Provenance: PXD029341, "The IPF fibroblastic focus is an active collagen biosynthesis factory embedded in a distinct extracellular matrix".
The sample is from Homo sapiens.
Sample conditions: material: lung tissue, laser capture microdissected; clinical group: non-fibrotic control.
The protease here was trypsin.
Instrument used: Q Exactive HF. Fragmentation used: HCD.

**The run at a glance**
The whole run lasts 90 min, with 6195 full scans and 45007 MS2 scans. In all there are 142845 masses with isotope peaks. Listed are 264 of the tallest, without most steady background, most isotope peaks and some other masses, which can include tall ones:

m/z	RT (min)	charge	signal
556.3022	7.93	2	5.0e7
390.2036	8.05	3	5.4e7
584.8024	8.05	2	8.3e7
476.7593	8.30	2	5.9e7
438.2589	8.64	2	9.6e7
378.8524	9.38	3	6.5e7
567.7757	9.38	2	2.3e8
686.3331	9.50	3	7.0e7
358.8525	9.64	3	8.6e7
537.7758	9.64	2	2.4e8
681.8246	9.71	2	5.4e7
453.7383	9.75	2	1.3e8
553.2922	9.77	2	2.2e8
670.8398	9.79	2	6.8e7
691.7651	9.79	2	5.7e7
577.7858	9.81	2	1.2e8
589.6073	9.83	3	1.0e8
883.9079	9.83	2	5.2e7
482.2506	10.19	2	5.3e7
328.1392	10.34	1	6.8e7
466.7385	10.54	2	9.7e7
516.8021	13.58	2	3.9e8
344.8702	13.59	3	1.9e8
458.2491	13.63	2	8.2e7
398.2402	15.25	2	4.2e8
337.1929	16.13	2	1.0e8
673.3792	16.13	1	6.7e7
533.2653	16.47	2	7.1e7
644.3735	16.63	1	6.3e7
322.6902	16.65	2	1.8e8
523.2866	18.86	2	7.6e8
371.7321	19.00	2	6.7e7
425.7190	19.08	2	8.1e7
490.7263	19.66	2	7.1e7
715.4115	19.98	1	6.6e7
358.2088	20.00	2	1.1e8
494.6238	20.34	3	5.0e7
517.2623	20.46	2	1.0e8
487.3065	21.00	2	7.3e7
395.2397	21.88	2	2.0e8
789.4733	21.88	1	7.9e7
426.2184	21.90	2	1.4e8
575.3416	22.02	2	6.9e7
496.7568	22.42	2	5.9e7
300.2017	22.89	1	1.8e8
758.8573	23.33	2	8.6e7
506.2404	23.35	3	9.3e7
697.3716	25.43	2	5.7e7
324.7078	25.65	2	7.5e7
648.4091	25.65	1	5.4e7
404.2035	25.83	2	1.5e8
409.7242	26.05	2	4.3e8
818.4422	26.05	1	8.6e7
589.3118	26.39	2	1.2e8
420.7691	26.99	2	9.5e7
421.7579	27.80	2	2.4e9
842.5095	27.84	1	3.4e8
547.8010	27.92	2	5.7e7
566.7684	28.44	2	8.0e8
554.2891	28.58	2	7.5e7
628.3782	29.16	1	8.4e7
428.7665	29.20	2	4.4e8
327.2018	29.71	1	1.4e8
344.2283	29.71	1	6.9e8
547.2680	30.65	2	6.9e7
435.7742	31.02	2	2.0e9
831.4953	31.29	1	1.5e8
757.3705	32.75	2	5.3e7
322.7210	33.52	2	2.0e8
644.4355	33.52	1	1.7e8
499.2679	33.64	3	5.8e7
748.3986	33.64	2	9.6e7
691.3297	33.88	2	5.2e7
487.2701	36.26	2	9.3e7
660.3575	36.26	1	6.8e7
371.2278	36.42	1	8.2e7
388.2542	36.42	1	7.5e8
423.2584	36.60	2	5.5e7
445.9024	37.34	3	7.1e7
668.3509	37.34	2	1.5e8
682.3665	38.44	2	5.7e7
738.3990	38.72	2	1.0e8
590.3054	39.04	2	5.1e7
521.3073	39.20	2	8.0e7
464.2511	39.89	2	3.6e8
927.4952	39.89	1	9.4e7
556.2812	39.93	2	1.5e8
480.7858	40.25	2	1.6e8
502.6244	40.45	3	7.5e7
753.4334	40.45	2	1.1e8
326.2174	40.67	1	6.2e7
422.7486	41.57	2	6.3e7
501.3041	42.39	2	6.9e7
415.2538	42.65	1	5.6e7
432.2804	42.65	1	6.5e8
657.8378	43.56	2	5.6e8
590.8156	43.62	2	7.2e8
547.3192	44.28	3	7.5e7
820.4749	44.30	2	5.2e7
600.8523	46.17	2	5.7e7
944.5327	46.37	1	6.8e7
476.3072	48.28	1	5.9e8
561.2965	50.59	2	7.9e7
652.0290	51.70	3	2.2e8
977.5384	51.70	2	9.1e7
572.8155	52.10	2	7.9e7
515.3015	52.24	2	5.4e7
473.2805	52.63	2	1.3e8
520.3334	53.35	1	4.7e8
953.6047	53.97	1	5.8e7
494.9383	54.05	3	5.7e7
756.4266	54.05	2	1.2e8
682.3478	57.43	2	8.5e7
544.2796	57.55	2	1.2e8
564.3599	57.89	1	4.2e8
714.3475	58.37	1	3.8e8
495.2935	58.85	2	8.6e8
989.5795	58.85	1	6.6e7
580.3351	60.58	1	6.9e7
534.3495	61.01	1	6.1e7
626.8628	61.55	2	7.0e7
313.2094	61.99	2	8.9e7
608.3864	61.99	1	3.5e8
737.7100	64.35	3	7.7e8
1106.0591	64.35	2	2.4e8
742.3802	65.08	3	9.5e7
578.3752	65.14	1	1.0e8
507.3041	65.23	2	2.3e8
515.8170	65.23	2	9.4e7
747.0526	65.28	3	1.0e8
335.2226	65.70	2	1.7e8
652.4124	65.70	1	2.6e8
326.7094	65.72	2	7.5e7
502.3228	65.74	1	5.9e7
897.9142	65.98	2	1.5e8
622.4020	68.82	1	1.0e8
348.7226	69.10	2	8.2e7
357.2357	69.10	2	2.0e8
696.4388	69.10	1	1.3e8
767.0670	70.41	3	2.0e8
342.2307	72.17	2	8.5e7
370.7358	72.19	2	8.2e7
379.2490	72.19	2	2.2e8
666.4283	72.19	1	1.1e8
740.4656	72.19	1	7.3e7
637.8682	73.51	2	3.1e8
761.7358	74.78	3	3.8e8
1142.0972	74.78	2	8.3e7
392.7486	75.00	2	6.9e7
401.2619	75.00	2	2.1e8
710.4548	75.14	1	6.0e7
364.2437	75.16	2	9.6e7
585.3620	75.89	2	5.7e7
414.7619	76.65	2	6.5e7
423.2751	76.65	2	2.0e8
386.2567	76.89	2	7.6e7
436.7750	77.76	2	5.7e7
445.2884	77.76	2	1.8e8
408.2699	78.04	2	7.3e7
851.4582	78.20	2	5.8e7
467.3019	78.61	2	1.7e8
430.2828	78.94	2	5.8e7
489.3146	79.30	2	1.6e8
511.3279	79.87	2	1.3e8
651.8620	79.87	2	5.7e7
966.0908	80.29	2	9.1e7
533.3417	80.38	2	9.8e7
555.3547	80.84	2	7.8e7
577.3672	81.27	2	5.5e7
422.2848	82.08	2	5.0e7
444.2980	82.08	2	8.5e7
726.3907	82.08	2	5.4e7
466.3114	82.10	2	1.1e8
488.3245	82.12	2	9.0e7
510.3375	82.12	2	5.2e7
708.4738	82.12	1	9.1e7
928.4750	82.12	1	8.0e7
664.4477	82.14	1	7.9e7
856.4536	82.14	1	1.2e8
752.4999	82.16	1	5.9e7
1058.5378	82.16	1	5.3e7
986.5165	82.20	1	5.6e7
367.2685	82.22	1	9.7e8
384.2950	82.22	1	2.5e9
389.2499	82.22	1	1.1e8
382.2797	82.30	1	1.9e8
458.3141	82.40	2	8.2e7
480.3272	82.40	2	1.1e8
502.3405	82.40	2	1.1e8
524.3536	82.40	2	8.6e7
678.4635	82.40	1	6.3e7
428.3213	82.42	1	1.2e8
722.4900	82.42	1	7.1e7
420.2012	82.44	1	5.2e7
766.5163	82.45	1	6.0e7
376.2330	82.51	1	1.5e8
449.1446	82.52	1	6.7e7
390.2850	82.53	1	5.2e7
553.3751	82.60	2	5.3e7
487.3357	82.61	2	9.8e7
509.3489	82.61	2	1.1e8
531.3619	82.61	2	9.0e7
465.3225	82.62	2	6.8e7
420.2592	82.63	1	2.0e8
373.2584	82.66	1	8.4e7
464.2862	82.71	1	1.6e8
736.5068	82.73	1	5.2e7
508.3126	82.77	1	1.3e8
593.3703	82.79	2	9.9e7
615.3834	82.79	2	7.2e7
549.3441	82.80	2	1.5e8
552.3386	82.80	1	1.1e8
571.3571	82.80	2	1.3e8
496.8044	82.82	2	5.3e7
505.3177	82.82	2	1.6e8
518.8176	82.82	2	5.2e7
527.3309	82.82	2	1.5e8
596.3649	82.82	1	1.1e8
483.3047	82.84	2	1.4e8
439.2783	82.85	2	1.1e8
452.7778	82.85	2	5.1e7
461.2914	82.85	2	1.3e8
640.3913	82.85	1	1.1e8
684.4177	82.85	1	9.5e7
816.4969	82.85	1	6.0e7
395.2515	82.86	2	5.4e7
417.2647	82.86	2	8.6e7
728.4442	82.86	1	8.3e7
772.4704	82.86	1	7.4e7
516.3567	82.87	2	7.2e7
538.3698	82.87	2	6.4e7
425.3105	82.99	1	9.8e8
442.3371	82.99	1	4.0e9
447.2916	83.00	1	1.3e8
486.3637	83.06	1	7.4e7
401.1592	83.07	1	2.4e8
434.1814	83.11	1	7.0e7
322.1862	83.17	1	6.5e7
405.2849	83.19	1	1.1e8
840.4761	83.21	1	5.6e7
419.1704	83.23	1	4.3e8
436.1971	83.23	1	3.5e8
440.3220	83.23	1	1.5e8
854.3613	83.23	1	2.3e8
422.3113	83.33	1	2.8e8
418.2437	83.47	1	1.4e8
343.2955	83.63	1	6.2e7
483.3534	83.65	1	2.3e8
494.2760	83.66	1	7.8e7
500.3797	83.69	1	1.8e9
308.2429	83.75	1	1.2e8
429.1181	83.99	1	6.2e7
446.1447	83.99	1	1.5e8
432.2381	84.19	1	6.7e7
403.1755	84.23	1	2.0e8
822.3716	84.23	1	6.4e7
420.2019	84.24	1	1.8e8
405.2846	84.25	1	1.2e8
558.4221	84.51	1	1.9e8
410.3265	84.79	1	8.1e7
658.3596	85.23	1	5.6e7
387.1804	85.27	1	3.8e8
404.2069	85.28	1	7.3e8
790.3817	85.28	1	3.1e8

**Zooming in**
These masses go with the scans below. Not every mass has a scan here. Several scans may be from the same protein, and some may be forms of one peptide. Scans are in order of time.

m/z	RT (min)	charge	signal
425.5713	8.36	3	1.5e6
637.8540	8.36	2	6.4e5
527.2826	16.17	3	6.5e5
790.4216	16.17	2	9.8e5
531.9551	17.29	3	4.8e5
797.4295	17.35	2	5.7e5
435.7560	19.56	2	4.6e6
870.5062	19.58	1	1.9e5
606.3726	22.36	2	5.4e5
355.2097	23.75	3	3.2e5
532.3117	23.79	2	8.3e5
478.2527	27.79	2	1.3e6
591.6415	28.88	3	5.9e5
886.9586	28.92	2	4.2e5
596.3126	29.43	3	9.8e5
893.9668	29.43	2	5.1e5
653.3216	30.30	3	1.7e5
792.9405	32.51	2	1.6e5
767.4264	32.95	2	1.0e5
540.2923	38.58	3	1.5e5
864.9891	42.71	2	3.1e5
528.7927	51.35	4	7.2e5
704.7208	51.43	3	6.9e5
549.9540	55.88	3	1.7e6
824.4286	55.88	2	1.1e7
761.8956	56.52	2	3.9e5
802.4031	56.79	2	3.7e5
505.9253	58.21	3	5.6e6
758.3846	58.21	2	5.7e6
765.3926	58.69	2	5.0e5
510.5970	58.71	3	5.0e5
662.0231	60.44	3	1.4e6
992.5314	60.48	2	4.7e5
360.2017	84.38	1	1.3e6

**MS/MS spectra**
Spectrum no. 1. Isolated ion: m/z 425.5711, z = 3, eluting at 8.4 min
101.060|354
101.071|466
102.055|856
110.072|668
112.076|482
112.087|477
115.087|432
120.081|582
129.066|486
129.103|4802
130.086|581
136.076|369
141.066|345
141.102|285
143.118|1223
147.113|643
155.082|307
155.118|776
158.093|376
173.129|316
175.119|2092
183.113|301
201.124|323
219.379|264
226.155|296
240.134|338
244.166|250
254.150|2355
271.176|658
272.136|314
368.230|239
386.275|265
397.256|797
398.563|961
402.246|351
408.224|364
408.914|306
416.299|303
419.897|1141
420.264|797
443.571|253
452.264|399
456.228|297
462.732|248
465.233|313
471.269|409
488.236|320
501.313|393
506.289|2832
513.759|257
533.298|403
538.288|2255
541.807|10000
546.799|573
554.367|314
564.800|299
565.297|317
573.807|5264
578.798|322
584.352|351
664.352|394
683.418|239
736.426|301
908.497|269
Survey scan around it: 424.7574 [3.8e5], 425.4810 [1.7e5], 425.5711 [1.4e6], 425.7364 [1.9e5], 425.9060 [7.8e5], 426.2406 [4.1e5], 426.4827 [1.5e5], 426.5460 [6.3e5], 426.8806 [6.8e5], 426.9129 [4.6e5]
Explained peaks:
y(1) 175.12
y(3) 402.25
y(4) 501.31
y(7)^2 452.26
y(9)^2 538.29
y(10)^2 573.81
y(1)-NH3 158.09
y(2)-NH3 272.14
y(5)-CH4SO 584.35
y(6)-CH4SO 683.42
y(7)-CH4SO^2 420.26
y(9)-CH4SO^2 506.29
y(10)-CH4SO^2 541.81
y(10)-H2O^2 564.80
y(10)-NH3^2 565.30
b(2)-NH3 183.11
b(3)-NH3 240.13
b(3)-H2O^2 120.08
prec-NH3^3 419.90
Imm-R-NH3 112.09
Leading candidate: KAGDRVM(ox)VLNR
Probability correct: 99%
Protein: Synaptic vesicle membrane protein VAT-1 homolog (VAT1, Q99536)

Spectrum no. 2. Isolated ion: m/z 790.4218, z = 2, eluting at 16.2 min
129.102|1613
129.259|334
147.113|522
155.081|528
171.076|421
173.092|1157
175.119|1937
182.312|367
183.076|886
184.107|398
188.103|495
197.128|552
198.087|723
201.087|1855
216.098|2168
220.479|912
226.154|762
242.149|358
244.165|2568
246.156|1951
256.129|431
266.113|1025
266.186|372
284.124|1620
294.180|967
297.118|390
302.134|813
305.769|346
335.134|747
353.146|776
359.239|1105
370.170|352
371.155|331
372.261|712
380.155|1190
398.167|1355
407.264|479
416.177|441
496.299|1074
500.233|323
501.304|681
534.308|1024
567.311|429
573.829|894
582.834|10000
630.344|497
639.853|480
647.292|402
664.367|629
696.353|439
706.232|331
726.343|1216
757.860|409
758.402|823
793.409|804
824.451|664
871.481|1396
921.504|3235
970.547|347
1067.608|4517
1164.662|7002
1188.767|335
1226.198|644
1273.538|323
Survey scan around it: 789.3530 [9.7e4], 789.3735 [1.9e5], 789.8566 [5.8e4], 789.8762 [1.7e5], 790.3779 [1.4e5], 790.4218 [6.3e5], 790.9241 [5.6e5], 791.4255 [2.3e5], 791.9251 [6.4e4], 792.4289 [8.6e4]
Explained peaks:
y(1) 147.11
y(2) 244.17
y(3) 372.26
y(4) 501.30
y(5) 630.34
y(6) 758.40
y(7) 871.48
y(8) 970.55
y(9) 1067.61
y(9)^2 534.31
y(10) 1164.66
y(10)^2 582.83
y(11)^2 639.85
b(2) 201.09
b(3) 302.13
b(4) 416.18
y(1)-H2O 129.10
y(2)-H2O 226.15
y(10)-H2O^2 573.83
b(2)-H2O 183.08
b(3)-H2O 284.12
b(4)-H2O 398.17
a(2) 173.09
internal TN-CO 188.10
internal PV 197.13
internal TN-H2O 198.09
internal TN 216.10
internal IQ 242.15
internal PPV 294.18
internal PPVI 407.26
internal IQEE 500.23
internal PVIQE 567.31
internal PPVIQE 664.37
internal PVIQEE 696.35
Leading candidate: EATNPPVIQEEKPK
Probability correct: 99%
Protein: Protein disulfide-isomerase A3 (PDIA3, P30101)

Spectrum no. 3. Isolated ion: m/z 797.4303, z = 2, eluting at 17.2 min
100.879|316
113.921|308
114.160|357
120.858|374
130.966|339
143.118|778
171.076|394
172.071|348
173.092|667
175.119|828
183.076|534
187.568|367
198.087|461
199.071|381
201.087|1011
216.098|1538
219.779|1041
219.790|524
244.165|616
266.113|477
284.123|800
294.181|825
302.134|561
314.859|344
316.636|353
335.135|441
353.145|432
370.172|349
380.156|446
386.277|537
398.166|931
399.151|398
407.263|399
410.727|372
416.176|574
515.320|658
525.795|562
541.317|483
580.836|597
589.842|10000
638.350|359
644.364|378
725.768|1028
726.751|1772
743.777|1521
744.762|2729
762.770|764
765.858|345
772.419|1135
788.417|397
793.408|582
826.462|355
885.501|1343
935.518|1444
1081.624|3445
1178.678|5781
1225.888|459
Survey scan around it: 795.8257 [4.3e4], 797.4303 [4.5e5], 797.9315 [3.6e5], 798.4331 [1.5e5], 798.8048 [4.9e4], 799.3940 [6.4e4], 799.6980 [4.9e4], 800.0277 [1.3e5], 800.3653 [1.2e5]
Compared with scan 2, the neutral mass is about 14.02 Da heavier. The peaks in common include that scan's b(2), b(3), b(4) and y(2). Moved by the same mass: that scan's y(3) to 386.28, y(4) to 515.32, y(5) to 644.36, y(6) to 772.42, y(7) to 885.50.
Explained peaks:
y(2) 244.17
y(3) 386.28
y(4) 515.32
y(5) 644.36
y(6) 772.42
y(7) 885.50
y(9) 1081.62
y(9)^2 541.32
y(10) 1178.68
y(10)^2 589.84
b(2) 201.09
b(3) 302.13
b(4) 416.18
y(10)-H2O^2 580.84
y(11)-NH3^2 638.35
b(2)-H2O 183.08
b(3)-H2O 284.12
b(4)-H2O 398.17
b(4)-NH3 399.15
a(2) 173.09
prec-H2O^2 788.42
internal TN-H2O 198.09
internal TN 216.10
internal PPV 294.18
internal PPVI 407.26
Leading candidate: EATNPPVIQEEK(me)PK
Probability correct: 85%
Protein: Protein disulfide-isomerase A3 (PDIA3, P30101)

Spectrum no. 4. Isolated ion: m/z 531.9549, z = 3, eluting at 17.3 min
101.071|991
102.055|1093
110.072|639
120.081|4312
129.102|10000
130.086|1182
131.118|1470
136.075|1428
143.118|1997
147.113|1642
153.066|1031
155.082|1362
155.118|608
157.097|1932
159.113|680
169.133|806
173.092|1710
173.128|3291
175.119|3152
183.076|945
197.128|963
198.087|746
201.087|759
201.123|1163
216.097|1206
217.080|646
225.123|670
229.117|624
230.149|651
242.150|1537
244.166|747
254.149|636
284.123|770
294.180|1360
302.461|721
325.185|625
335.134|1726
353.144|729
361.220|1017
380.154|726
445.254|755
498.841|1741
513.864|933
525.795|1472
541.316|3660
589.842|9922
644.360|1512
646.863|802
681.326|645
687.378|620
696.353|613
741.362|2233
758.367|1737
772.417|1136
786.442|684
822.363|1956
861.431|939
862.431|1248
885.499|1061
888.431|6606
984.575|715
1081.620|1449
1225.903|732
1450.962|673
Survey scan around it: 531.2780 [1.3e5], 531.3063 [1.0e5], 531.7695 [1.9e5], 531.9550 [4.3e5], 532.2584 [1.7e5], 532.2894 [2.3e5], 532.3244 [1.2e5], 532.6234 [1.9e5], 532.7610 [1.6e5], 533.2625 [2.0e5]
The same neutral mass as scan 3, at another charge and at about the same time. Shared peaks include that scan's b(2), y(2), y(5), y(6), y(7), y(9), y(9)^2 and y(10)^2.
Explained peaks:
y(1) 147.11
y(2) 244.17
y(5) 644.36
y(6) 772.42
y(7) 885.50
y(8) 984.58
y(9) 1081.62
y(9)^2 541.32
y(10)^2 589.84
y(11)^2 646.86
b(2) 201.09
y(1)-H2O 129.10
y(1)-NH3 130.09
b(2)-H2O 183.08
b(3)-H2O 284.12
a(1) 102.06
a(2) 173.09
internal PPV 294.18
internal PVIQEE 696.35
Imm-Q 101.07
Leading candidate: EATNPPVIQEEK(me)PK
Probability correct: 65%
Other candidates: EATNPPVIQE(me)EKPK (10%); EATNPPVIQEE(me)KPK (10%)
The fragments leave the site open.
Protein: Protein disulfide-isomerase A3 (PDIA3, P30101)

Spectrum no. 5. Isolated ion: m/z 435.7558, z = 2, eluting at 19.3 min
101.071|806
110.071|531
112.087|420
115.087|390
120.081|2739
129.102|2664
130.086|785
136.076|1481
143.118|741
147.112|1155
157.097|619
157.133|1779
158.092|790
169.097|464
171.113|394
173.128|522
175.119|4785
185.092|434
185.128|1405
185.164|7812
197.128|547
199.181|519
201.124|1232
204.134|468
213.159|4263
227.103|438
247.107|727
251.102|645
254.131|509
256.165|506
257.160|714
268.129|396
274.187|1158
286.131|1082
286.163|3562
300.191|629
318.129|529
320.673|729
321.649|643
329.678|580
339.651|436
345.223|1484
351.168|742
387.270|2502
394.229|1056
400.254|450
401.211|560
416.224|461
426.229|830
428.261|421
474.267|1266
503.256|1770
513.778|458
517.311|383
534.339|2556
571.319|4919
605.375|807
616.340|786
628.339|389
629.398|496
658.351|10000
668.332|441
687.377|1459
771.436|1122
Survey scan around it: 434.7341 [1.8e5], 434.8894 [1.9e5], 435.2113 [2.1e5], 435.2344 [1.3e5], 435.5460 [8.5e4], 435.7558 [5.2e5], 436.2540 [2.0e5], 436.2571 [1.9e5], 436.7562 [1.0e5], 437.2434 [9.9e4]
Explained peaks:
y(1) 175.12
y(2) 274.19
y(3) 345.22
y(4) 474.27
y(5) 571.32
y(5)^2 286.16
y(6) 658.35
y(6)^2 329.68
y(7) 771.44
b(2) 213.16
b(3) 300.19
y(1)-NH3 158.09
y(2)-NH3 257.16
y(6)-H2O^2 320.67
a(2) 185.16
internal AV-CO 143.12
internal SP-CO 157.10
internal AV 171.11
internal LS-CO 173.13
internal SP 185.09
internal LS 201.12
internal PE 227.10
Imm-R-NH3 112.09
Leading candidate: VLSPEAVR
Probability correct: 99%
Protein: Glutaminase kidney isoform, mitochondrial (GLS, O94925)

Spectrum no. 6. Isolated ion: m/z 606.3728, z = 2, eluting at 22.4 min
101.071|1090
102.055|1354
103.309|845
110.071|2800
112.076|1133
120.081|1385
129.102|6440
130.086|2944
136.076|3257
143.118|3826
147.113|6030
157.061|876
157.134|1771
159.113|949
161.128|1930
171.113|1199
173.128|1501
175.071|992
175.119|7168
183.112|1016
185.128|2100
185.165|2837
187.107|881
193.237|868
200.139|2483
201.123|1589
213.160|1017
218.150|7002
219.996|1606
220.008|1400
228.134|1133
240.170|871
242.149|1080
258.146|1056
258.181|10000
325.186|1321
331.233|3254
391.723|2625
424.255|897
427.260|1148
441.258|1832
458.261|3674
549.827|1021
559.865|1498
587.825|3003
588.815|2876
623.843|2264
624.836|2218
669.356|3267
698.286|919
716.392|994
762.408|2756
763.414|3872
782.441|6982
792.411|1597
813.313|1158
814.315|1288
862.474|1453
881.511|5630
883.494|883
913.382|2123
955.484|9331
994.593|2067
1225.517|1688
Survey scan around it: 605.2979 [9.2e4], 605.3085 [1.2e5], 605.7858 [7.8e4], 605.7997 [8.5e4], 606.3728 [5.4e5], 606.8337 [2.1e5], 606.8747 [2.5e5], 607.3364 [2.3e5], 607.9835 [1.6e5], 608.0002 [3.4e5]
Explained peaks:
y(1) 147.11
y(2) 218.15
y(3) 331.23
y(10)^2 549.83
b(2) 201.12
b(4) 458.26
b(6) 669.36
b(7) 782.44
b(7)^2 391.72
b(8) 881.51
b(8)^2 441.26
b(9) 994.59
y(1)-H2O 129.10
y(1)-NH3 130.09
y(2)-H2O 200.14
b(2)-H2O 183.11
a(2) 173.13
internal PNI 325.19
internal PNIV 424.26
Leading candidate: LSK(me)DPNIVIAK
Probability correct: 75%
Other candidates: LSKD(me)PNIVIAK (15%)
The fragments leave the site open.
Protein: Protein disulfide-isomerase A3 (PDIA3, P30101)

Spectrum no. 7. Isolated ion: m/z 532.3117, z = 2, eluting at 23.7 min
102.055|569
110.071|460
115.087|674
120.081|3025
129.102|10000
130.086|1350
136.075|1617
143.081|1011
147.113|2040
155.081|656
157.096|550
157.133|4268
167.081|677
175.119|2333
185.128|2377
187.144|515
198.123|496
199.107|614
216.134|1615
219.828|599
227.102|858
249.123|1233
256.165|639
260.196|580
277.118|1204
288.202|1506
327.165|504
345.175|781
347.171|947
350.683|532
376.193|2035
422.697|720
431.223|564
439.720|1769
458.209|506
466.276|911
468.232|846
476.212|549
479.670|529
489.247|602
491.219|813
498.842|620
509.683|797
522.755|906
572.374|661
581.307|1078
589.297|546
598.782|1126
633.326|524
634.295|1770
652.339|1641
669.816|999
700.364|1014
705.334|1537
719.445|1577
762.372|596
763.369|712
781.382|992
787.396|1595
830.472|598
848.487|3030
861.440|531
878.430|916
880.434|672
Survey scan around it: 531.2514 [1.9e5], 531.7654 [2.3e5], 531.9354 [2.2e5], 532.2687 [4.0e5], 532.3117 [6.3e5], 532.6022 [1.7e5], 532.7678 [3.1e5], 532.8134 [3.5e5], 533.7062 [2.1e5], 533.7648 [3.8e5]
Explained peaks:
y(1) 147.11
y(2) 260.20
y(5) 572.37
y(6) 719.45
y(7) 848.49
b(2) 216.13
b(3) 345.18
y(1)-H2O 129.10
y(1)-NH3 130.09
y(7)-H2O 830.47
b(2)-H2O 198.12
b(2)-NH3 199.11
b(3)-H2O 327.17
b(7)-NH3 787.40
internal FAQ 347.17
internal EFAQ 476.21
Imm-E 102.06
Imm-F 120.08
Leading candidate: SKEFAQIIK
Probability correct: 99%
Protein: Fumarate hydratase, mitochondrial (FH, P07954)

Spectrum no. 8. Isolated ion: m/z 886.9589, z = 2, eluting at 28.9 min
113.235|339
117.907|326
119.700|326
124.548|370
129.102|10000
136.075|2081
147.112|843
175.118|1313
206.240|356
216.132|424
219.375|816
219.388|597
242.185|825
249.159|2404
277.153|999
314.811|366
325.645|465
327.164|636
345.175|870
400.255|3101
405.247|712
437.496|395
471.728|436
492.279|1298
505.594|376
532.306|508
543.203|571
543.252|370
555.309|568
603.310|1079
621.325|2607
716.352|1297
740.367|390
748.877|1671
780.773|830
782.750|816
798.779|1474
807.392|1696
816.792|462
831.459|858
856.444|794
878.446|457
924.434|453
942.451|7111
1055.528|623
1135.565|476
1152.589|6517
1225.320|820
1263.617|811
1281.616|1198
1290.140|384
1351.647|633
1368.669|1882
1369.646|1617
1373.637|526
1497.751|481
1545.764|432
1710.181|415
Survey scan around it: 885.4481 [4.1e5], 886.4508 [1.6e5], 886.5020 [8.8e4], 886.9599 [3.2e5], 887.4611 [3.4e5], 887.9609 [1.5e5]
Explained peaks:
y(1) 147.11
y(4) 400.26
y(7) 716.35
y(9) 942.45
y(9)^2 471.73
y(10) 1055.53
y(11) 1152.59
y(12) 1281.62
y(13) 1368.67
y(14)^2 748.88
b(2) 277.15
b(3) 405.25
b(4) 492.28
b(5) 621.33
b(7) 831.46
b(12) 1373.64
y(1)-H2O 129.10
y(9)-H2O 924.43
y(11)-NH3 1135.57
y(12)-H2O 1263.62
y(13)-NH3 1351.65
y(14)-NH3^2 740.37
b(5)-H2O 603.31
a(2) 249.16
prec-NH3^2 878.45
internal KS 216.13
internal LK 242.19
internal KSE-H2O 327.16
internal KSE 345.18
internal PESND 543.20
Imm-Y 136.08
Leading candidate: YLKSEPIPESNDGPVK
Probability correct: 99%
Protein: Protein disulfide-isomerase A3 (PDIA3, P30101)

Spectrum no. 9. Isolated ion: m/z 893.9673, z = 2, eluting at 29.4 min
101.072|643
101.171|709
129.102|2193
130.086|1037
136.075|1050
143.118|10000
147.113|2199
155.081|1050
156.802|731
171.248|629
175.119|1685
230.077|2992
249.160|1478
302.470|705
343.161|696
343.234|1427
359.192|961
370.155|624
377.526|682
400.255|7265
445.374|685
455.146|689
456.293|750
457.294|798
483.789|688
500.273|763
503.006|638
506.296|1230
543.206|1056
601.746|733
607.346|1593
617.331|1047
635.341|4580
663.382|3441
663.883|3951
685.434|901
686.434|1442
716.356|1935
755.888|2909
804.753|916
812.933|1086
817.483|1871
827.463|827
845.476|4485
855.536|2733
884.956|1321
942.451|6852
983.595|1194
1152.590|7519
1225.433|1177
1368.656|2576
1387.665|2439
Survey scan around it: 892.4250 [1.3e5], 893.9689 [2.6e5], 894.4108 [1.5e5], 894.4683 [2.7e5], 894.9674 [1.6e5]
Compared with scan 8, the neutral mass is about 14.02 Da heavier. The peaks in common include that scan's y(1), y(4), y(7), y(9), y(11) and y(13). Shifted by that mass, divided by the ion's charge: scan 8's b(4) to 506.30, b(5) to 635.34, b(7) to 845.48, b(12) to 1387.67, y(14)^2 to 755.89.
Explained peaks:
y(1) 147.11
y(3) 343.23
y(4) 400.26
y(7) 716.36
y(9) 942.45
y(11) 1152.59
y(13) 1368.66
y(14)^2 755.89
b(4) 506.30
b(5) 635.34
b(7) 845.48
b(12) 1387.67
y(1)-H2O 129.10
y(1)-NH3 130.09
b(5)-H2O 617.33
b(7)-H2O 827.46
a(2) 249.16
a(5) 607.35
a(7) 817.48
prec-H2O^2 884.96
internal GP 155.08
internal ND 230.08
internal K(me)SE 359.19
internal PESND 543.21
Imm-Y 136.08
Leading candidate: YLK(me)SEPIPESNDGPVK
Probability correct: 90%
Protein: Protein disulfide-isomerase A3 (PDIA3, P30101)

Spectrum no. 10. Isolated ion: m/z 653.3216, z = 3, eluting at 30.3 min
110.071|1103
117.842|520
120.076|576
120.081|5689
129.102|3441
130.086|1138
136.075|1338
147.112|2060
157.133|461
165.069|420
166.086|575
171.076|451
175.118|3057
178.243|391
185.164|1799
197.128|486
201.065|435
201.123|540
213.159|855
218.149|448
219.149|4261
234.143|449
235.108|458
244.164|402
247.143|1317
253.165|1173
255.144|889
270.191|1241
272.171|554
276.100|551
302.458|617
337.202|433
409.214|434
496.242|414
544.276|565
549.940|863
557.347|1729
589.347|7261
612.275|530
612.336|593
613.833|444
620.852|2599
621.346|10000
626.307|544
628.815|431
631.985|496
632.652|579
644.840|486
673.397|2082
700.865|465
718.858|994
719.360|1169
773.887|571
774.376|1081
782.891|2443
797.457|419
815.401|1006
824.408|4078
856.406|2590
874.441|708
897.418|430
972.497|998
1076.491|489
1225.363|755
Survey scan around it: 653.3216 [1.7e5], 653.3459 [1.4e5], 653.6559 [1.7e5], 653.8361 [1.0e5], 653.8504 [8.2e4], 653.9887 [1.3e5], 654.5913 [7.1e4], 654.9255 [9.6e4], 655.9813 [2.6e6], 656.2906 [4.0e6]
Explained peaks:
y(1) 175.12
y(6) 673.40
y(6)^2 337.20
y(12)^2 718.86
y(13)^2 782.89
y(14)^2 856.41
b(2) 247.14
y(13)-H2O^2 773.89
y(13)-NH3^2 774.38
y(14)-CH4SO^2 824.41
y(15)-NH3^2 897.42
a(2) 219.15
prec-CH4SO^3 631.99
Imm-F 120.08
y(12)^2 13C 719.36
Leading candidate: FVM(ox)QEEFSRDGKALER
Probability correct: 90%
Protein: Protein disulfide-isomerase A3 (PDIA3, P30101)

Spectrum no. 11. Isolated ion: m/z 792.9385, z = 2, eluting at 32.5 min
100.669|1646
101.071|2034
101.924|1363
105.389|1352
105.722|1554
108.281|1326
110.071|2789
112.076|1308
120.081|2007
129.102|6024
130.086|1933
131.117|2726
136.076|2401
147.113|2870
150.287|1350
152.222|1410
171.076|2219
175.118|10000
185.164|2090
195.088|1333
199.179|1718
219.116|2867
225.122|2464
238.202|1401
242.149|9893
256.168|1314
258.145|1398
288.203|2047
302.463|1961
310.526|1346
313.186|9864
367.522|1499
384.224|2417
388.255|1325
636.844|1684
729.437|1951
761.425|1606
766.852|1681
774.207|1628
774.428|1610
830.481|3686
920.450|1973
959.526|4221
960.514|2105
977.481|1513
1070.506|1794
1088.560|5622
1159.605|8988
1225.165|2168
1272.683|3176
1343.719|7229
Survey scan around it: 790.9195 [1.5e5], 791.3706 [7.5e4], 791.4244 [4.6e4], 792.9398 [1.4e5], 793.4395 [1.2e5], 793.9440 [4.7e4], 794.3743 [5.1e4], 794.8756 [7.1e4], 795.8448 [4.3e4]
Explained peaks:
y(1) 175.12
y(6) 729.44
y(7) 830.48
y(8) 959.53
y(9) 1088.56
y(10) 1159.61
y(11) 1272.68
y(11)^2 636.84
y(12) 1343.72
b(2) 242.15
b(3) 313.19
b(2)-NH3 225.12
internal QALA 384.22
Imm-Q 101.07
Leading candidate: IQALAEETAQNLKR
Probability correct: 99%
Protein: Exocyst complex component 8 (EXOC8, Q8IYI6)

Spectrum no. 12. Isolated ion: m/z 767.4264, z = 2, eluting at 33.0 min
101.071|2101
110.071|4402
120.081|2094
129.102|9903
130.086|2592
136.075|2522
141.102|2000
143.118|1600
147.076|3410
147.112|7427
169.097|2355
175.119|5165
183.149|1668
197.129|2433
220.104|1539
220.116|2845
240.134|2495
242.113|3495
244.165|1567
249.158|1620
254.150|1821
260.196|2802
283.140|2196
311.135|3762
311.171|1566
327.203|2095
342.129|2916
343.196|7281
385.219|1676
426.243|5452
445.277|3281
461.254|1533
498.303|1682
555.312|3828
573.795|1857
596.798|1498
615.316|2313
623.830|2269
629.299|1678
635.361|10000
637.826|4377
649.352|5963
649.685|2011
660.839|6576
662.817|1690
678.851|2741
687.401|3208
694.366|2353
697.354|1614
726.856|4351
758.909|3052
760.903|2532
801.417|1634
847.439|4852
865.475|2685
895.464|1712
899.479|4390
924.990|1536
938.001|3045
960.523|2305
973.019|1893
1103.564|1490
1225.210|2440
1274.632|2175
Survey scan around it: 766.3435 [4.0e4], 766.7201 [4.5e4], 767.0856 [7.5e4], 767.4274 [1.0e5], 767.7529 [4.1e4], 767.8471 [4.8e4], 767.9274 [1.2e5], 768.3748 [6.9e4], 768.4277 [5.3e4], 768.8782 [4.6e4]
Explained peaks:
y(1) 147.11
y(2) 260.20
y(4) 445.28
y(6) 687.40
y(8) 899.48
b(3) 385.22
b(4) 498.30
b(5) 635.36
b(7) 847.44
b(8) 960.52
b(10)^2 573.80
b(11) 1274.63
b(11)^2 637.83
b(12)^2 694.37
y(1)-H2O 129.10
y(1)-NH3 130.09
prec-NH3^2 758.91
Imm-Q 101.07
Imm-H 110.07
Leading candidate: LRDLHPDLEGQLK
Probability correct: 99%
Protein: UDP-glucose:glycoprotein glucosyltransferase 1 (UGGT1, Q9NYU2)

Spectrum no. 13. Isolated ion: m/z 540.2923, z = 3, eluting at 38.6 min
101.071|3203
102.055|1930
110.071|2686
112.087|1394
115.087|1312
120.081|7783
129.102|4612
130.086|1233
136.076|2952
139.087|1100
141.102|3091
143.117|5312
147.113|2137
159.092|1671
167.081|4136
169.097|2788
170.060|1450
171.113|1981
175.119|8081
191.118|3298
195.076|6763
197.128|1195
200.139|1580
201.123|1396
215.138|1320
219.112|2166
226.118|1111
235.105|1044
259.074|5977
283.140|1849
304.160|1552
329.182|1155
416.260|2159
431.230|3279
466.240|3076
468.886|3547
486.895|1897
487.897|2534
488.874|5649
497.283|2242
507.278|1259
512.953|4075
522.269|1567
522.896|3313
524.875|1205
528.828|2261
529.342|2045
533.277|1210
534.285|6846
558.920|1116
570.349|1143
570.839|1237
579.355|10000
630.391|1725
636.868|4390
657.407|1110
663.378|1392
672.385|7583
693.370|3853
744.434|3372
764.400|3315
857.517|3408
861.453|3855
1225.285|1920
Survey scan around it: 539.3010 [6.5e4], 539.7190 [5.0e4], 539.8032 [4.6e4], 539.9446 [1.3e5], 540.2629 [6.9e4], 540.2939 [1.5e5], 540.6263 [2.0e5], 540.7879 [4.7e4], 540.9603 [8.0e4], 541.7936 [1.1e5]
Explained peaks:
y(1) 175.12
y(3) 416.26
y(4) 529.34
y(5) 630.39
y(6) 744.43
y(7) 857.52
y(9)^2 528.83
y(10)^2 579.36
y(11)^2 636.87
y(12)^2 672.39
y(10)-H2O^2 570.35
y(10)-NH3^2 570.84
y(12)-H2O^2 663.38
b(2)-NH3 259.07
b(3)-CH4SO 283.14
a(1) 101.07
prec-H2O^3 534.29
internal LNT 329.18
Imm-R-NH3 112.09
Leading candidate: QM(ox)ADTGK(me)LNTLLQR
Probability correct: 85%
Protein: Heterogeneous nuclear ribonucleoprotein U (HNRNPU, Q00839)

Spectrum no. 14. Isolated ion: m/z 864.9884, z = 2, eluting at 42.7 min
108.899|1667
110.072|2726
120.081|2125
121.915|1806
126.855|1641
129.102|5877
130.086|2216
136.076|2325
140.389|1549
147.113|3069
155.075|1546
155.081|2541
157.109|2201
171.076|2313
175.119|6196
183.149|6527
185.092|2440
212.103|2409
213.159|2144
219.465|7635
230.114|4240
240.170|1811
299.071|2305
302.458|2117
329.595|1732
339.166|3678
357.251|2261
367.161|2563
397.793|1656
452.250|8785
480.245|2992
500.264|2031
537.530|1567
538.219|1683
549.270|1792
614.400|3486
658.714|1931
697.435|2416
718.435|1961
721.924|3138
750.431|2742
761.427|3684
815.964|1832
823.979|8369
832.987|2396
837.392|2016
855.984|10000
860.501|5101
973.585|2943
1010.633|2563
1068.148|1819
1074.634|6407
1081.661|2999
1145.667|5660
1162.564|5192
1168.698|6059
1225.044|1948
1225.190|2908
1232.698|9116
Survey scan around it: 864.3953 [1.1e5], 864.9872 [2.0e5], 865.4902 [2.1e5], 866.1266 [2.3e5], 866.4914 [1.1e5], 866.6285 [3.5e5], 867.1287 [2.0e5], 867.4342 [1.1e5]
Explained peaks:
y(1) 147.11
y(3) 357.25
y(5) 614.40
y(6) 761.43
y(7) 860.50
y(8) 973.59
y(9) 1074.63
y(10) 1145.67
y(11) 1232.70
y(13)^2 721.92
y(14)^2 750.43
b(2) 230.11
y(1)-H2O 129.10
y(1)-NH3 130.09
y(6)-CH4SO 697.44
y(9)-CH4SO 1010.63
y(11)-CH4SO 1168.70
y(14)-CH4SO^2 718.44
b(2)-H2O 212.10
b(4)-NH3 367.16
b(5)-NH3 480.25
prec-CH4SO^2 832.99
prec-H2O^2 855.98
Leading candidate: QTGPISATLVM(ox)TRPIK
Probability correct: 99%
Protein: Fibulin-5 (FBLN5, Q9UBX5)

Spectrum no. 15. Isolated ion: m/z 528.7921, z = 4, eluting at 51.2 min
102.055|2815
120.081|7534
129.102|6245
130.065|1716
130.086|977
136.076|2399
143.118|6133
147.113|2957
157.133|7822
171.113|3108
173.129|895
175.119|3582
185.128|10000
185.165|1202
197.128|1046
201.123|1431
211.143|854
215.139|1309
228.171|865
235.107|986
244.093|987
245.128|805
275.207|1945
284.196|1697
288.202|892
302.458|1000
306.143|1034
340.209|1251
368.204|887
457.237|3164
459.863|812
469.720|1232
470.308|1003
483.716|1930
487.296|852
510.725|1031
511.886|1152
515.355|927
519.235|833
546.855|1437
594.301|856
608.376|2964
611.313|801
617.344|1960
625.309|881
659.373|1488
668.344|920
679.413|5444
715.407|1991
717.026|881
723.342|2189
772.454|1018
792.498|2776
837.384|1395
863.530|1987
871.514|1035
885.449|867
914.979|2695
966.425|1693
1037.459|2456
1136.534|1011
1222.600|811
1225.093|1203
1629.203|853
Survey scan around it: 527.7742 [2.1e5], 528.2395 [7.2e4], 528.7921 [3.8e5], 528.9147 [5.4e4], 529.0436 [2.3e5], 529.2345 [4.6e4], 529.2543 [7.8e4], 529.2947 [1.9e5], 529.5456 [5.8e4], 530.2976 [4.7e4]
Explained peaks:
y(1) 147.11
y(2) 275.21
y(5) 608.38
y(6) 679.41
y(6)^2 340.21
y(7) 792.50
y(8) 863.53
y(16)^2 914.98
b(2) 185.13
b(3) 284.20
b(11)^2 625.31
y(1)-H2O 129.10
y(1)-NH3 130.09
a(2) 157.13
internal ASF 306.14
internal PRN 368.20
internal PRNPE 594.30
internal PRNPEE 723.34
Imm-E 102.06
Imm-F 120.08
Leading candidate: IAVPRNPEENEAIASFVKK
Probability correct: 90%
Protein: Pulmonary surfactant-associated protein A1 (SFTPA1, Q8IWL2) (or a close relative)

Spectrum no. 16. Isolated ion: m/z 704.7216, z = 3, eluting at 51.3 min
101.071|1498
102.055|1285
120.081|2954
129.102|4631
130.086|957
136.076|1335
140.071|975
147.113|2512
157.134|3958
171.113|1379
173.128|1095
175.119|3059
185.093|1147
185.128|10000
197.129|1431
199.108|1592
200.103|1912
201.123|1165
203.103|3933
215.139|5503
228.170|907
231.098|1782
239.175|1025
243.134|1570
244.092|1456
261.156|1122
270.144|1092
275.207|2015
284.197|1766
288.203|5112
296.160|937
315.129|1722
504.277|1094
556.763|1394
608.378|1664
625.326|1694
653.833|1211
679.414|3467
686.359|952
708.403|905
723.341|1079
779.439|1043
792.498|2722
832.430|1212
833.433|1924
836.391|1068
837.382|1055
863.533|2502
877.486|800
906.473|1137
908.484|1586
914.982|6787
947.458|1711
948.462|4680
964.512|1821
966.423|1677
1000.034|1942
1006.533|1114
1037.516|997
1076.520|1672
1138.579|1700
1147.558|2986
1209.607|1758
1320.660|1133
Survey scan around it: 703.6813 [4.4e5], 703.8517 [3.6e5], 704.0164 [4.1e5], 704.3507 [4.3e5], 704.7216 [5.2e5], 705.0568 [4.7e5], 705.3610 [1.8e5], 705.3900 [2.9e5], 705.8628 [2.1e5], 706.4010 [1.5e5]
Same neutral mass as scan 15, at another charge and at about the same time. Recurring here: scan 15's b(3), y(1), y(2), y(5), y(6), y(7), y(8) and y(16)^2.
Explained peaks:
y(1) 147.11
y(2) 275.21
y(5) 608.38
y(6) 679.41
y(7) 792.50
y(8) 863.53
y(16)^2 914.98
y(17)^2 964.51
y(18)^2 1000.03
b(2) 185.13
b(3) 284.20
b(8) 877.49
b(9) 1006.53
b(12) 1320.66
y(1)-H2O 129.10
y(1)-NH3 130.09
y(16)-NH3^2 906.47
a(2) 157.13
internal NEA 315.13
internal PRNPEE 723.34
Imm-E 102.06
Imm-F 120.08
Leading candidate: IAVPRNPEENEAIASFVKK
Probability correct: 99%
Protein: Pulmonary surfactant-associated protein A1 (SFTPA1, Q8IWL2) (or a close relative)

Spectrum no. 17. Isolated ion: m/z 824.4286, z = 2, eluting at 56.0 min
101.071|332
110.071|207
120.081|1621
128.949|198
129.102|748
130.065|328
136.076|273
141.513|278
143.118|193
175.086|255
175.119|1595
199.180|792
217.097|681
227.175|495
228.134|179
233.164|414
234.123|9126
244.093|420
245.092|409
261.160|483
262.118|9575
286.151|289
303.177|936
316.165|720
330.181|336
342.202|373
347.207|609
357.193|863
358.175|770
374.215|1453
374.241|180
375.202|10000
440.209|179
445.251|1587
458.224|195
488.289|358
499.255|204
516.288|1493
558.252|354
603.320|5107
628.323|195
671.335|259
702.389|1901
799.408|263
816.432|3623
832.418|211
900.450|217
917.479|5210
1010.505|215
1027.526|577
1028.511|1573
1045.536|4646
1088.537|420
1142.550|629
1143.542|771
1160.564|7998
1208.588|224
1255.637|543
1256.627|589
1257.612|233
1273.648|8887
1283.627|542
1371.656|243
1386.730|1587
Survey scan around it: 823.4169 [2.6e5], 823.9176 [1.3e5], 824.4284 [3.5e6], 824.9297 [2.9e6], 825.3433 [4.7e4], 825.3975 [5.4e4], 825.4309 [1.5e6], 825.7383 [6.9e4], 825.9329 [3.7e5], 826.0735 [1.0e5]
Explained peaks:
y(1) 175.12
y(2) 303.18
y(3) 374.22
y(4) 445.25
y(5) 516.29
y(7) 702.39
y(8) 816.43
y(9) 917.48
y(11) 1160.56
y(12) 1273.65
y(13) 1386.73
b(2) 262.12
b(3) 375.20
b(4) 488.29
b(7) 832.42
b(9) 1045.54
y(2)-NH3 286.15
y(8)-NH3 799.41
y(9)-NH3 900.45
y(11)-H2O 1142.55
y(11)-NH3 1143.54
y(12)-H2O 1255.64
y(12)-H2O^2 628.32
b(2)-NH3 245.09
b(3)-H2O 357.19
b(3)-NH3 358.18
b(9)-H2O 1027.53
b(9)-NH3 1028.51
b(12)-H2O 1256.63
b(12)-NH3 1257.61
a(2) 234.12
a(3) 347.21
internal IL-CO 199.18
internal IL 227.18
internal FI-CO 233.16
internal DQ 244.09
internal FI 261.16
internal ILD 342.20
internal FIL 374.24
internal LDQT 458.22
Imm-Q 101.07
Imm-F 120.08
Leading candidate: NFILDQTNVSAAAQR
Probability correct: 99%
Protein: Heterogeneous nuclear ribonucleoprotein U (HNRNPU, Q00839)

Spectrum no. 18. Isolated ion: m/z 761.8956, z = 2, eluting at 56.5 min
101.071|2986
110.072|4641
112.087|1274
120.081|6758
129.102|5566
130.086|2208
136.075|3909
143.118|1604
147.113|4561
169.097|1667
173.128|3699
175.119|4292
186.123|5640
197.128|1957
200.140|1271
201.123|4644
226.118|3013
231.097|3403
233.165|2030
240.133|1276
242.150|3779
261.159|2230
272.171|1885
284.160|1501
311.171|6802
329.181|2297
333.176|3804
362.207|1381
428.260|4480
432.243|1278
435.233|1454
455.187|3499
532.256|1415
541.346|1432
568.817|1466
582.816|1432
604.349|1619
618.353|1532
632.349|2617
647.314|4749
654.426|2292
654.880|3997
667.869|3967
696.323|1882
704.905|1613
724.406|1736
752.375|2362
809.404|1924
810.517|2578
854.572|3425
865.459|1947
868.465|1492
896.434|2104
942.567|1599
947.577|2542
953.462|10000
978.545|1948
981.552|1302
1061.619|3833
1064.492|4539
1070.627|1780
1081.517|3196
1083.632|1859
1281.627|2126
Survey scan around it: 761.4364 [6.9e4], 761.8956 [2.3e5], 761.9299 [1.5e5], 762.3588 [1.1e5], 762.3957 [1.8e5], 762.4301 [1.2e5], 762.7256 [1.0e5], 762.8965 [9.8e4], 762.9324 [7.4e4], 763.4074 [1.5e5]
Explained peaks:
y(1) 147.11
y(3) 333.18
y(4) 432.24
y(6) 696.32
y(7) 809.40
y(8) 896.43
y(9) 953.46
y(10) 1081.52
y(12) 1281.63
b(3) 242.15
b(4) 329.18
y(1)-H2O 129.10
y(1)-NH3 130.09
y(10)-NH3 1064.49
y(10)-H2O^2 532.26
b(4)-H2O 311.17
a(2) 101.07
Leading candidate: GALSLQGSIM(diox)TVGEK
Probability correct: 90%
Protein: Pulmonary surfactant-associated protein A1 (SFTPA1, Q8IWL2) (or a close relative)

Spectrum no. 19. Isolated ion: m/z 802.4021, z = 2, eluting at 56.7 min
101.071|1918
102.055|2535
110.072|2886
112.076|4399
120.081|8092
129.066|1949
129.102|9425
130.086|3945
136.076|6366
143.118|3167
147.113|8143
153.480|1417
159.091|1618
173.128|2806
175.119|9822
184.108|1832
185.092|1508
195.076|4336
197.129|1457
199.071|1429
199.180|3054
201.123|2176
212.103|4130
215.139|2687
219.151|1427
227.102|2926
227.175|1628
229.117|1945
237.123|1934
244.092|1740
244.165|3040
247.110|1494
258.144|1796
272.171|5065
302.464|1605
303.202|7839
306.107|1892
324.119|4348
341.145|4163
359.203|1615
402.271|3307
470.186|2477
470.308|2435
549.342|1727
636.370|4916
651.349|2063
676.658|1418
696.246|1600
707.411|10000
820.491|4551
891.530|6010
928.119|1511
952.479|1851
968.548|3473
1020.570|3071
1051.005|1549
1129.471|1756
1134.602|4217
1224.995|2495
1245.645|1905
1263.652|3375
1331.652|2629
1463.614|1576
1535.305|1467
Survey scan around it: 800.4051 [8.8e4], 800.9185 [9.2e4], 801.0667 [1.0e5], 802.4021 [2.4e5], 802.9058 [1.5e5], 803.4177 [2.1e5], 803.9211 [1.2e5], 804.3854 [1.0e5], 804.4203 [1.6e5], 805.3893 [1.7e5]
Explained peaks:
y(1) 147.11
y(2) 303.20
y(3) 402.27
y(4) 549.34
y(5) 636.37
y(6) 707.41
y(7) 820.49
y(8) 891.53
y(9) 1020.57
y(10) 1134.60
y(11) 1263.65
b(2) 212.10
b(3) 341.15
b(4) 470.19
y(1)-H2O 129.10
y(1)-NH3 130.09
y(11)-H2O 1245.65
b(2)-NH3 195.08
b(3)-NH3 324.12
b(6)-NH3 696.25
a(2) 184.11
internal PE 227.10
internal EN 244.09
Imm-E 102.06
Imm-F 120.08
Leading candidate: NPEENEAIASFVK(fo)K
Probability correct: 90%
Protein: Pulmonary surfactant-associated protein A1 (SFTPA1, Q8IWL2) (or a close relative)

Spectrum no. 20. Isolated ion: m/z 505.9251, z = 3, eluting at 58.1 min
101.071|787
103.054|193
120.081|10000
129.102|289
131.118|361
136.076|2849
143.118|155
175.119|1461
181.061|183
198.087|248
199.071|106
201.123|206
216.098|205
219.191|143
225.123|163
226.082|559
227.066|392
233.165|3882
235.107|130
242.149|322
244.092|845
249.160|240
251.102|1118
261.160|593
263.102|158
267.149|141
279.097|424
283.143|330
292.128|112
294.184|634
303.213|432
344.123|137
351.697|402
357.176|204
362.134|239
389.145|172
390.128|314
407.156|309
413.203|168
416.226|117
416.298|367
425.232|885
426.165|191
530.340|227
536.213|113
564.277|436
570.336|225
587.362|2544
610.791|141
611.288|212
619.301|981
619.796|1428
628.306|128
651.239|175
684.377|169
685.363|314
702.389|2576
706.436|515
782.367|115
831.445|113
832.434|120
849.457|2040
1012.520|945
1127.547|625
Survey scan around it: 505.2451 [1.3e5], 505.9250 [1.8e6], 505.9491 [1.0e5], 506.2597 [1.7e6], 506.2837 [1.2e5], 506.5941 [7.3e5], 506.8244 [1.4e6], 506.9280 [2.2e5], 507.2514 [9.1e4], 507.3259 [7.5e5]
Explained peaks:
y(1) 175.12
y(2) 303.21
y(3) 416.30
y(4) 530.34
y(5) 587.36
y(5)^2 294.18
y(6) 702.39
y(6)^2 351.70
y(7) 849.46
y(7)^2 425.23
y(8) 1012.52
y(9) 1127.55
y(9)^2 564.28
y(10)^2 628.31
b(2) 261.16
y(5)-NH3 570.34
y(6)-H2O 684.38
y(6)-NH3 685.36
y(7)-H2O 831.45
y(7)-NH3 832.43
y(7)-H2O^2 416.23
y(10)-H2O^2 619.30
y(10)-NH3^2 619.80
a(2) 233.17
internal QD-CO 216.10
internal FD-CO 235.11
internal LQ 242.15
internal QD 244.09
internal DY-CO 251.10
internal FD 263.10
internal DY 279.10
internal LQD 357.18
internal QDY 407.16
internal DYF 426.17
Imm-Q 101.07
Imm-F 120.08
Imm-Y 136.08
Leading candidate: FLQDYFDGNLKR
Probability correct: 99%
Protein: Protein disulfide-isomerase A3 (PDIA3, P30101)

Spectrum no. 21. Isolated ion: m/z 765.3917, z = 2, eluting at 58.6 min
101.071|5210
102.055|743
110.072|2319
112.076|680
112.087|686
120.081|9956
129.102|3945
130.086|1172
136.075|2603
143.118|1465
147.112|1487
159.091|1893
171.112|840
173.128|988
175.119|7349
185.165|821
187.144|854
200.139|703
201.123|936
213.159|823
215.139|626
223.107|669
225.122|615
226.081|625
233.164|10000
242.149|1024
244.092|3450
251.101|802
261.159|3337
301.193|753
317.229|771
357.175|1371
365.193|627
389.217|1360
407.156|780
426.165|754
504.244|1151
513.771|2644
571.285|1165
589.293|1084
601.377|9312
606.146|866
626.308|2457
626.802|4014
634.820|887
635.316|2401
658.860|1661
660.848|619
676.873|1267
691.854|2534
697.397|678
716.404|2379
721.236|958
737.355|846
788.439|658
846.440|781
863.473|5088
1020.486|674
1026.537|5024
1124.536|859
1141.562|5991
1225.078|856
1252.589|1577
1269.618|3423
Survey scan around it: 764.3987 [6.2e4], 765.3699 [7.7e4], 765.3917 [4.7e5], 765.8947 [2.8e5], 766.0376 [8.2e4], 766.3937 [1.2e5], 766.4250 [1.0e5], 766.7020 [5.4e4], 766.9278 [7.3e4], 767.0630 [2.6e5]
Against scan 20, this peptide measures about 14.02 Da heavier. Recurring here: scan 20's b(2) and y(1). Shifted by that mass: that scan's y(2) to 317.23, y(5) to 601.38, y(6) to 716.40, y(7) to 863.47, y(8) to 1026.54.
Explained peaks:
y(1) 175.12
y(2) 317.23
y(5) 601.38
y(6) 716.40
y(7) 863.47
y(8) 1026.54
y(8)^2 513.77
y(9) 1141.56
y(9)^2 571.29
y(10) 1269.62
y(10)^2 635.32
y(11)^2 691.85
b(2) 261.16
b(3) 389.22
b(4) 504.24
y(7)-NH3 846.44
y(9)-NH3 1124.54
y(10)-NH3 1252.59
y(10)-H2O^2 626.31
y(10)-NH3^2 626.80
a(2) 233.16
internal LQ 242.15
internal QD 244.09
internal LQD 357.18
internal QDY 407.16
internal DYF 426.17
Imm-Q 101.07
Imm-R-NH3 112.09
Imm-F 120.08
Imm-Y 136.08
Leading candidate: FLQDYFDGNLK(me)R
Probability correct: 90%
Protein: Protein disulfide-isomerase A3 (PDIA3, P30101)

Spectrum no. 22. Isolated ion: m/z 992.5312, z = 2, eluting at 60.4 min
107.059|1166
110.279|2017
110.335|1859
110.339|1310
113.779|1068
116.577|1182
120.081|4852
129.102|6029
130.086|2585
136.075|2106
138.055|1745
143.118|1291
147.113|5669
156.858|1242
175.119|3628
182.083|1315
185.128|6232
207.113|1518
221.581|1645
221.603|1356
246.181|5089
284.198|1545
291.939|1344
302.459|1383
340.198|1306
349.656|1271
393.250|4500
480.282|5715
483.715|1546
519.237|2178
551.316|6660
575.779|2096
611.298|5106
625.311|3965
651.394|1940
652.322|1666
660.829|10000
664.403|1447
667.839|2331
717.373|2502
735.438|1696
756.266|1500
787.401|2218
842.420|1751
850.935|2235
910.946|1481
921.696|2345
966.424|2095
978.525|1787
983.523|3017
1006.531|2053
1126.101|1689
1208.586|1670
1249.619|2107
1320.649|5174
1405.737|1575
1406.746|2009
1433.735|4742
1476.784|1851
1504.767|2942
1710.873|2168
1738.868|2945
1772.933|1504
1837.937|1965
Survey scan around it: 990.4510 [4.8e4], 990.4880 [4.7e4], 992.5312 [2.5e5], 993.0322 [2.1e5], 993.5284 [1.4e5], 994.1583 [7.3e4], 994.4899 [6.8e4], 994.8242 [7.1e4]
Relative to scan 15, this peptide measures about 128.09 Da lighter. Shared peaks include that scan's b(2), b(3), b(11)^2 and y(1). Moved by the same mass, divided by the ion's charge: scan 15's y(5) to 480.28 (y(4) here), y(6) to 551.32 (y(5) here), y(7) to 664.40 (y(6) here), y(8) to 735.44 (y(7) here), y(16)^2 to 850.94 (y(15)^2 here).
Explained peaks:
y(1) 147.11
y(2) 246.18
y(3) 393.25
y(4) 480.28
y(5) 551.32
y(6) 664.40
y(7) 735.44
y(9) 978.53
y(15)^2 850.94
b(2) 185.13
b(3) 284.20
b(6) 651.39
b(9) 1006.53
b(11) 1249.62
b(11)^2 625.31
b(12) 1320.65
b(12)^2 660.83
b(13) 1433.74
b(13)^2 717.37
b(14) 1504.77
b(16) 1738.87
b(17) 1837.94
y(1)-H2O 129.10
y(1)-NH3 130.09
y(15)-NH3^2 842.42
b(12)-NH3^2 652.32
b(15)-H2O^2 787.40
a(13) 1405.74
a(14) 1476.78
a(16) 1710.87
prec-H2O^2 983.52
Imm-F 120.08
a(13) 13C 1406.75
Leading candidate: IAVPRNPEENEAIASFVK
Probability correct: 99%
Protein: Pulmonary surfactant-associated protein A1 (SFTPA1, Q8IWL2) (or a close relative)

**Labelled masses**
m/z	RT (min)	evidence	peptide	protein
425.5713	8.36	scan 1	KAGDRVM(ox)VLNR	VAT1
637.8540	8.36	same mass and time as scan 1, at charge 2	KAGDRVM(ox)VLNR	VAT1
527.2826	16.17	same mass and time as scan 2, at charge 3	EATNPPVIQEEKPK	PDIA3
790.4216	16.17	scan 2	EATNPPVIQEEKPK	PDIA3
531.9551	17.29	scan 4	EATNPPVIQEEK(me)PK (site uncertain)	PDIA3
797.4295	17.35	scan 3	EATNPPVIQEEK(me)PK	PDIA3
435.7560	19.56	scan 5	VLSPEAVR	GLS
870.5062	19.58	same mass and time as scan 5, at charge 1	VLSPEAVR	GLS
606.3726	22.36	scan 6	LSK(me)DPNIVIAK (site uncertain)	PDIA3
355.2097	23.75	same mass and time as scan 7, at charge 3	SKEFAQIIK	FH
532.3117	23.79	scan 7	SKEFAQIIK	FH
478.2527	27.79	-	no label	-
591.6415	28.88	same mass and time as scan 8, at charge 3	YLKSEPIPESNDGPVK	PDIA3
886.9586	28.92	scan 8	YLKSEPIPESNDGPVK	PDIA3
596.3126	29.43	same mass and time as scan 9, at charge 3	YLK(me)SEPIPESNDGPVK	PDIA3
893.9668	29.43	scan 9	YLK(me)SEPIPESNDGPVK	PDIA3
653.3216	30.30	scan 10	FVM(ox)QEEFSRDGKALER	PDIA3
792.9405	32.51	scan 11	IQALAEETAQNLKR	EXOC8
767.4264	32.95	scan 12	LRDLHPDLEGQLK	UGGT1
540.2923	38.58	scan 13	QM(ox)ADTGK(me)LNTLLQR	HNRNPU
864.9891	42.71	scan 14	QTGPISATLVM(ox)TRPIK	FBLN5
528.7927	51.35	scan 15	IAVPRNPEENEAIASFVKK	SFTPA1 (or a close relative)
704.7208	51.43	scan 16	IAVPRNPEENEAIASFVKK	SFTPA1 (or a close relative)
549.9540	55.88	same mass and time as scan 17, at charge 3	NFILDQTNVSAAAQR	HNRNPU
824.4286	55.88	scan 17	NFILDQTNVSAAAQR	HNRNPU
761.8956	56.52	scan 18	GALSLQGSIM(diox)TVGEK	SFTPA1 (or a close relative)
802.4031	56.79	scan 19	NPEENEAIASFVK(fo)K	SFTPA1 (or a close relative)
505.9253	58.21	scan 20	FLQDYFDGNLKR	PDIA3
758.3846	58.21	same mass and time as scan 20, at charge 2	FLQDYFDGNLKR	PDIA3
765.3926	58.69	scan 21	FLQDYFDGNLK(me)R	PDIA3
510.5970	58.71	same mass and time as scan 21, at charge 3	FLQDYFDGNLK(me)R	PDIA3
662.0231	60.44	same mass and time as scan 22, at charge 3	IAVPRNPEENEAIASFVK	SFTPA1 (or a close relative)
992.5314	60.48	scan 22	IAVPRNPEENEAIASFVK	SFTPA1 (or a close relative)
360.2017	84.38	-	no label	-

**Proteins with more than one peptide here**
- Scans 2, 3, 4, 6, 8, 9, 10, 20 and 21: 5 peptides of Protein disulfide-isomerase A3 (PDIA3, P30101). These scans cover residues 336-379, 423-433 and 483-496 of its 505 residues.
- Scans 13 and 17: 2 peptides of Heterogeneous nuclear ribonucleoprotein U (HNRNPU, Q00839). These scans cover residues 545-558 and 576-590 of its 825 residues.
- Scans 15, 16, 18, 19 and 22: 4 peptides of Pulmonary surfactant-associated protein A1 (SFTPA1, Q8IWL2). These scans cover residues 123-137 and 162-180 of its 248 residues. Each could also come from a close relative.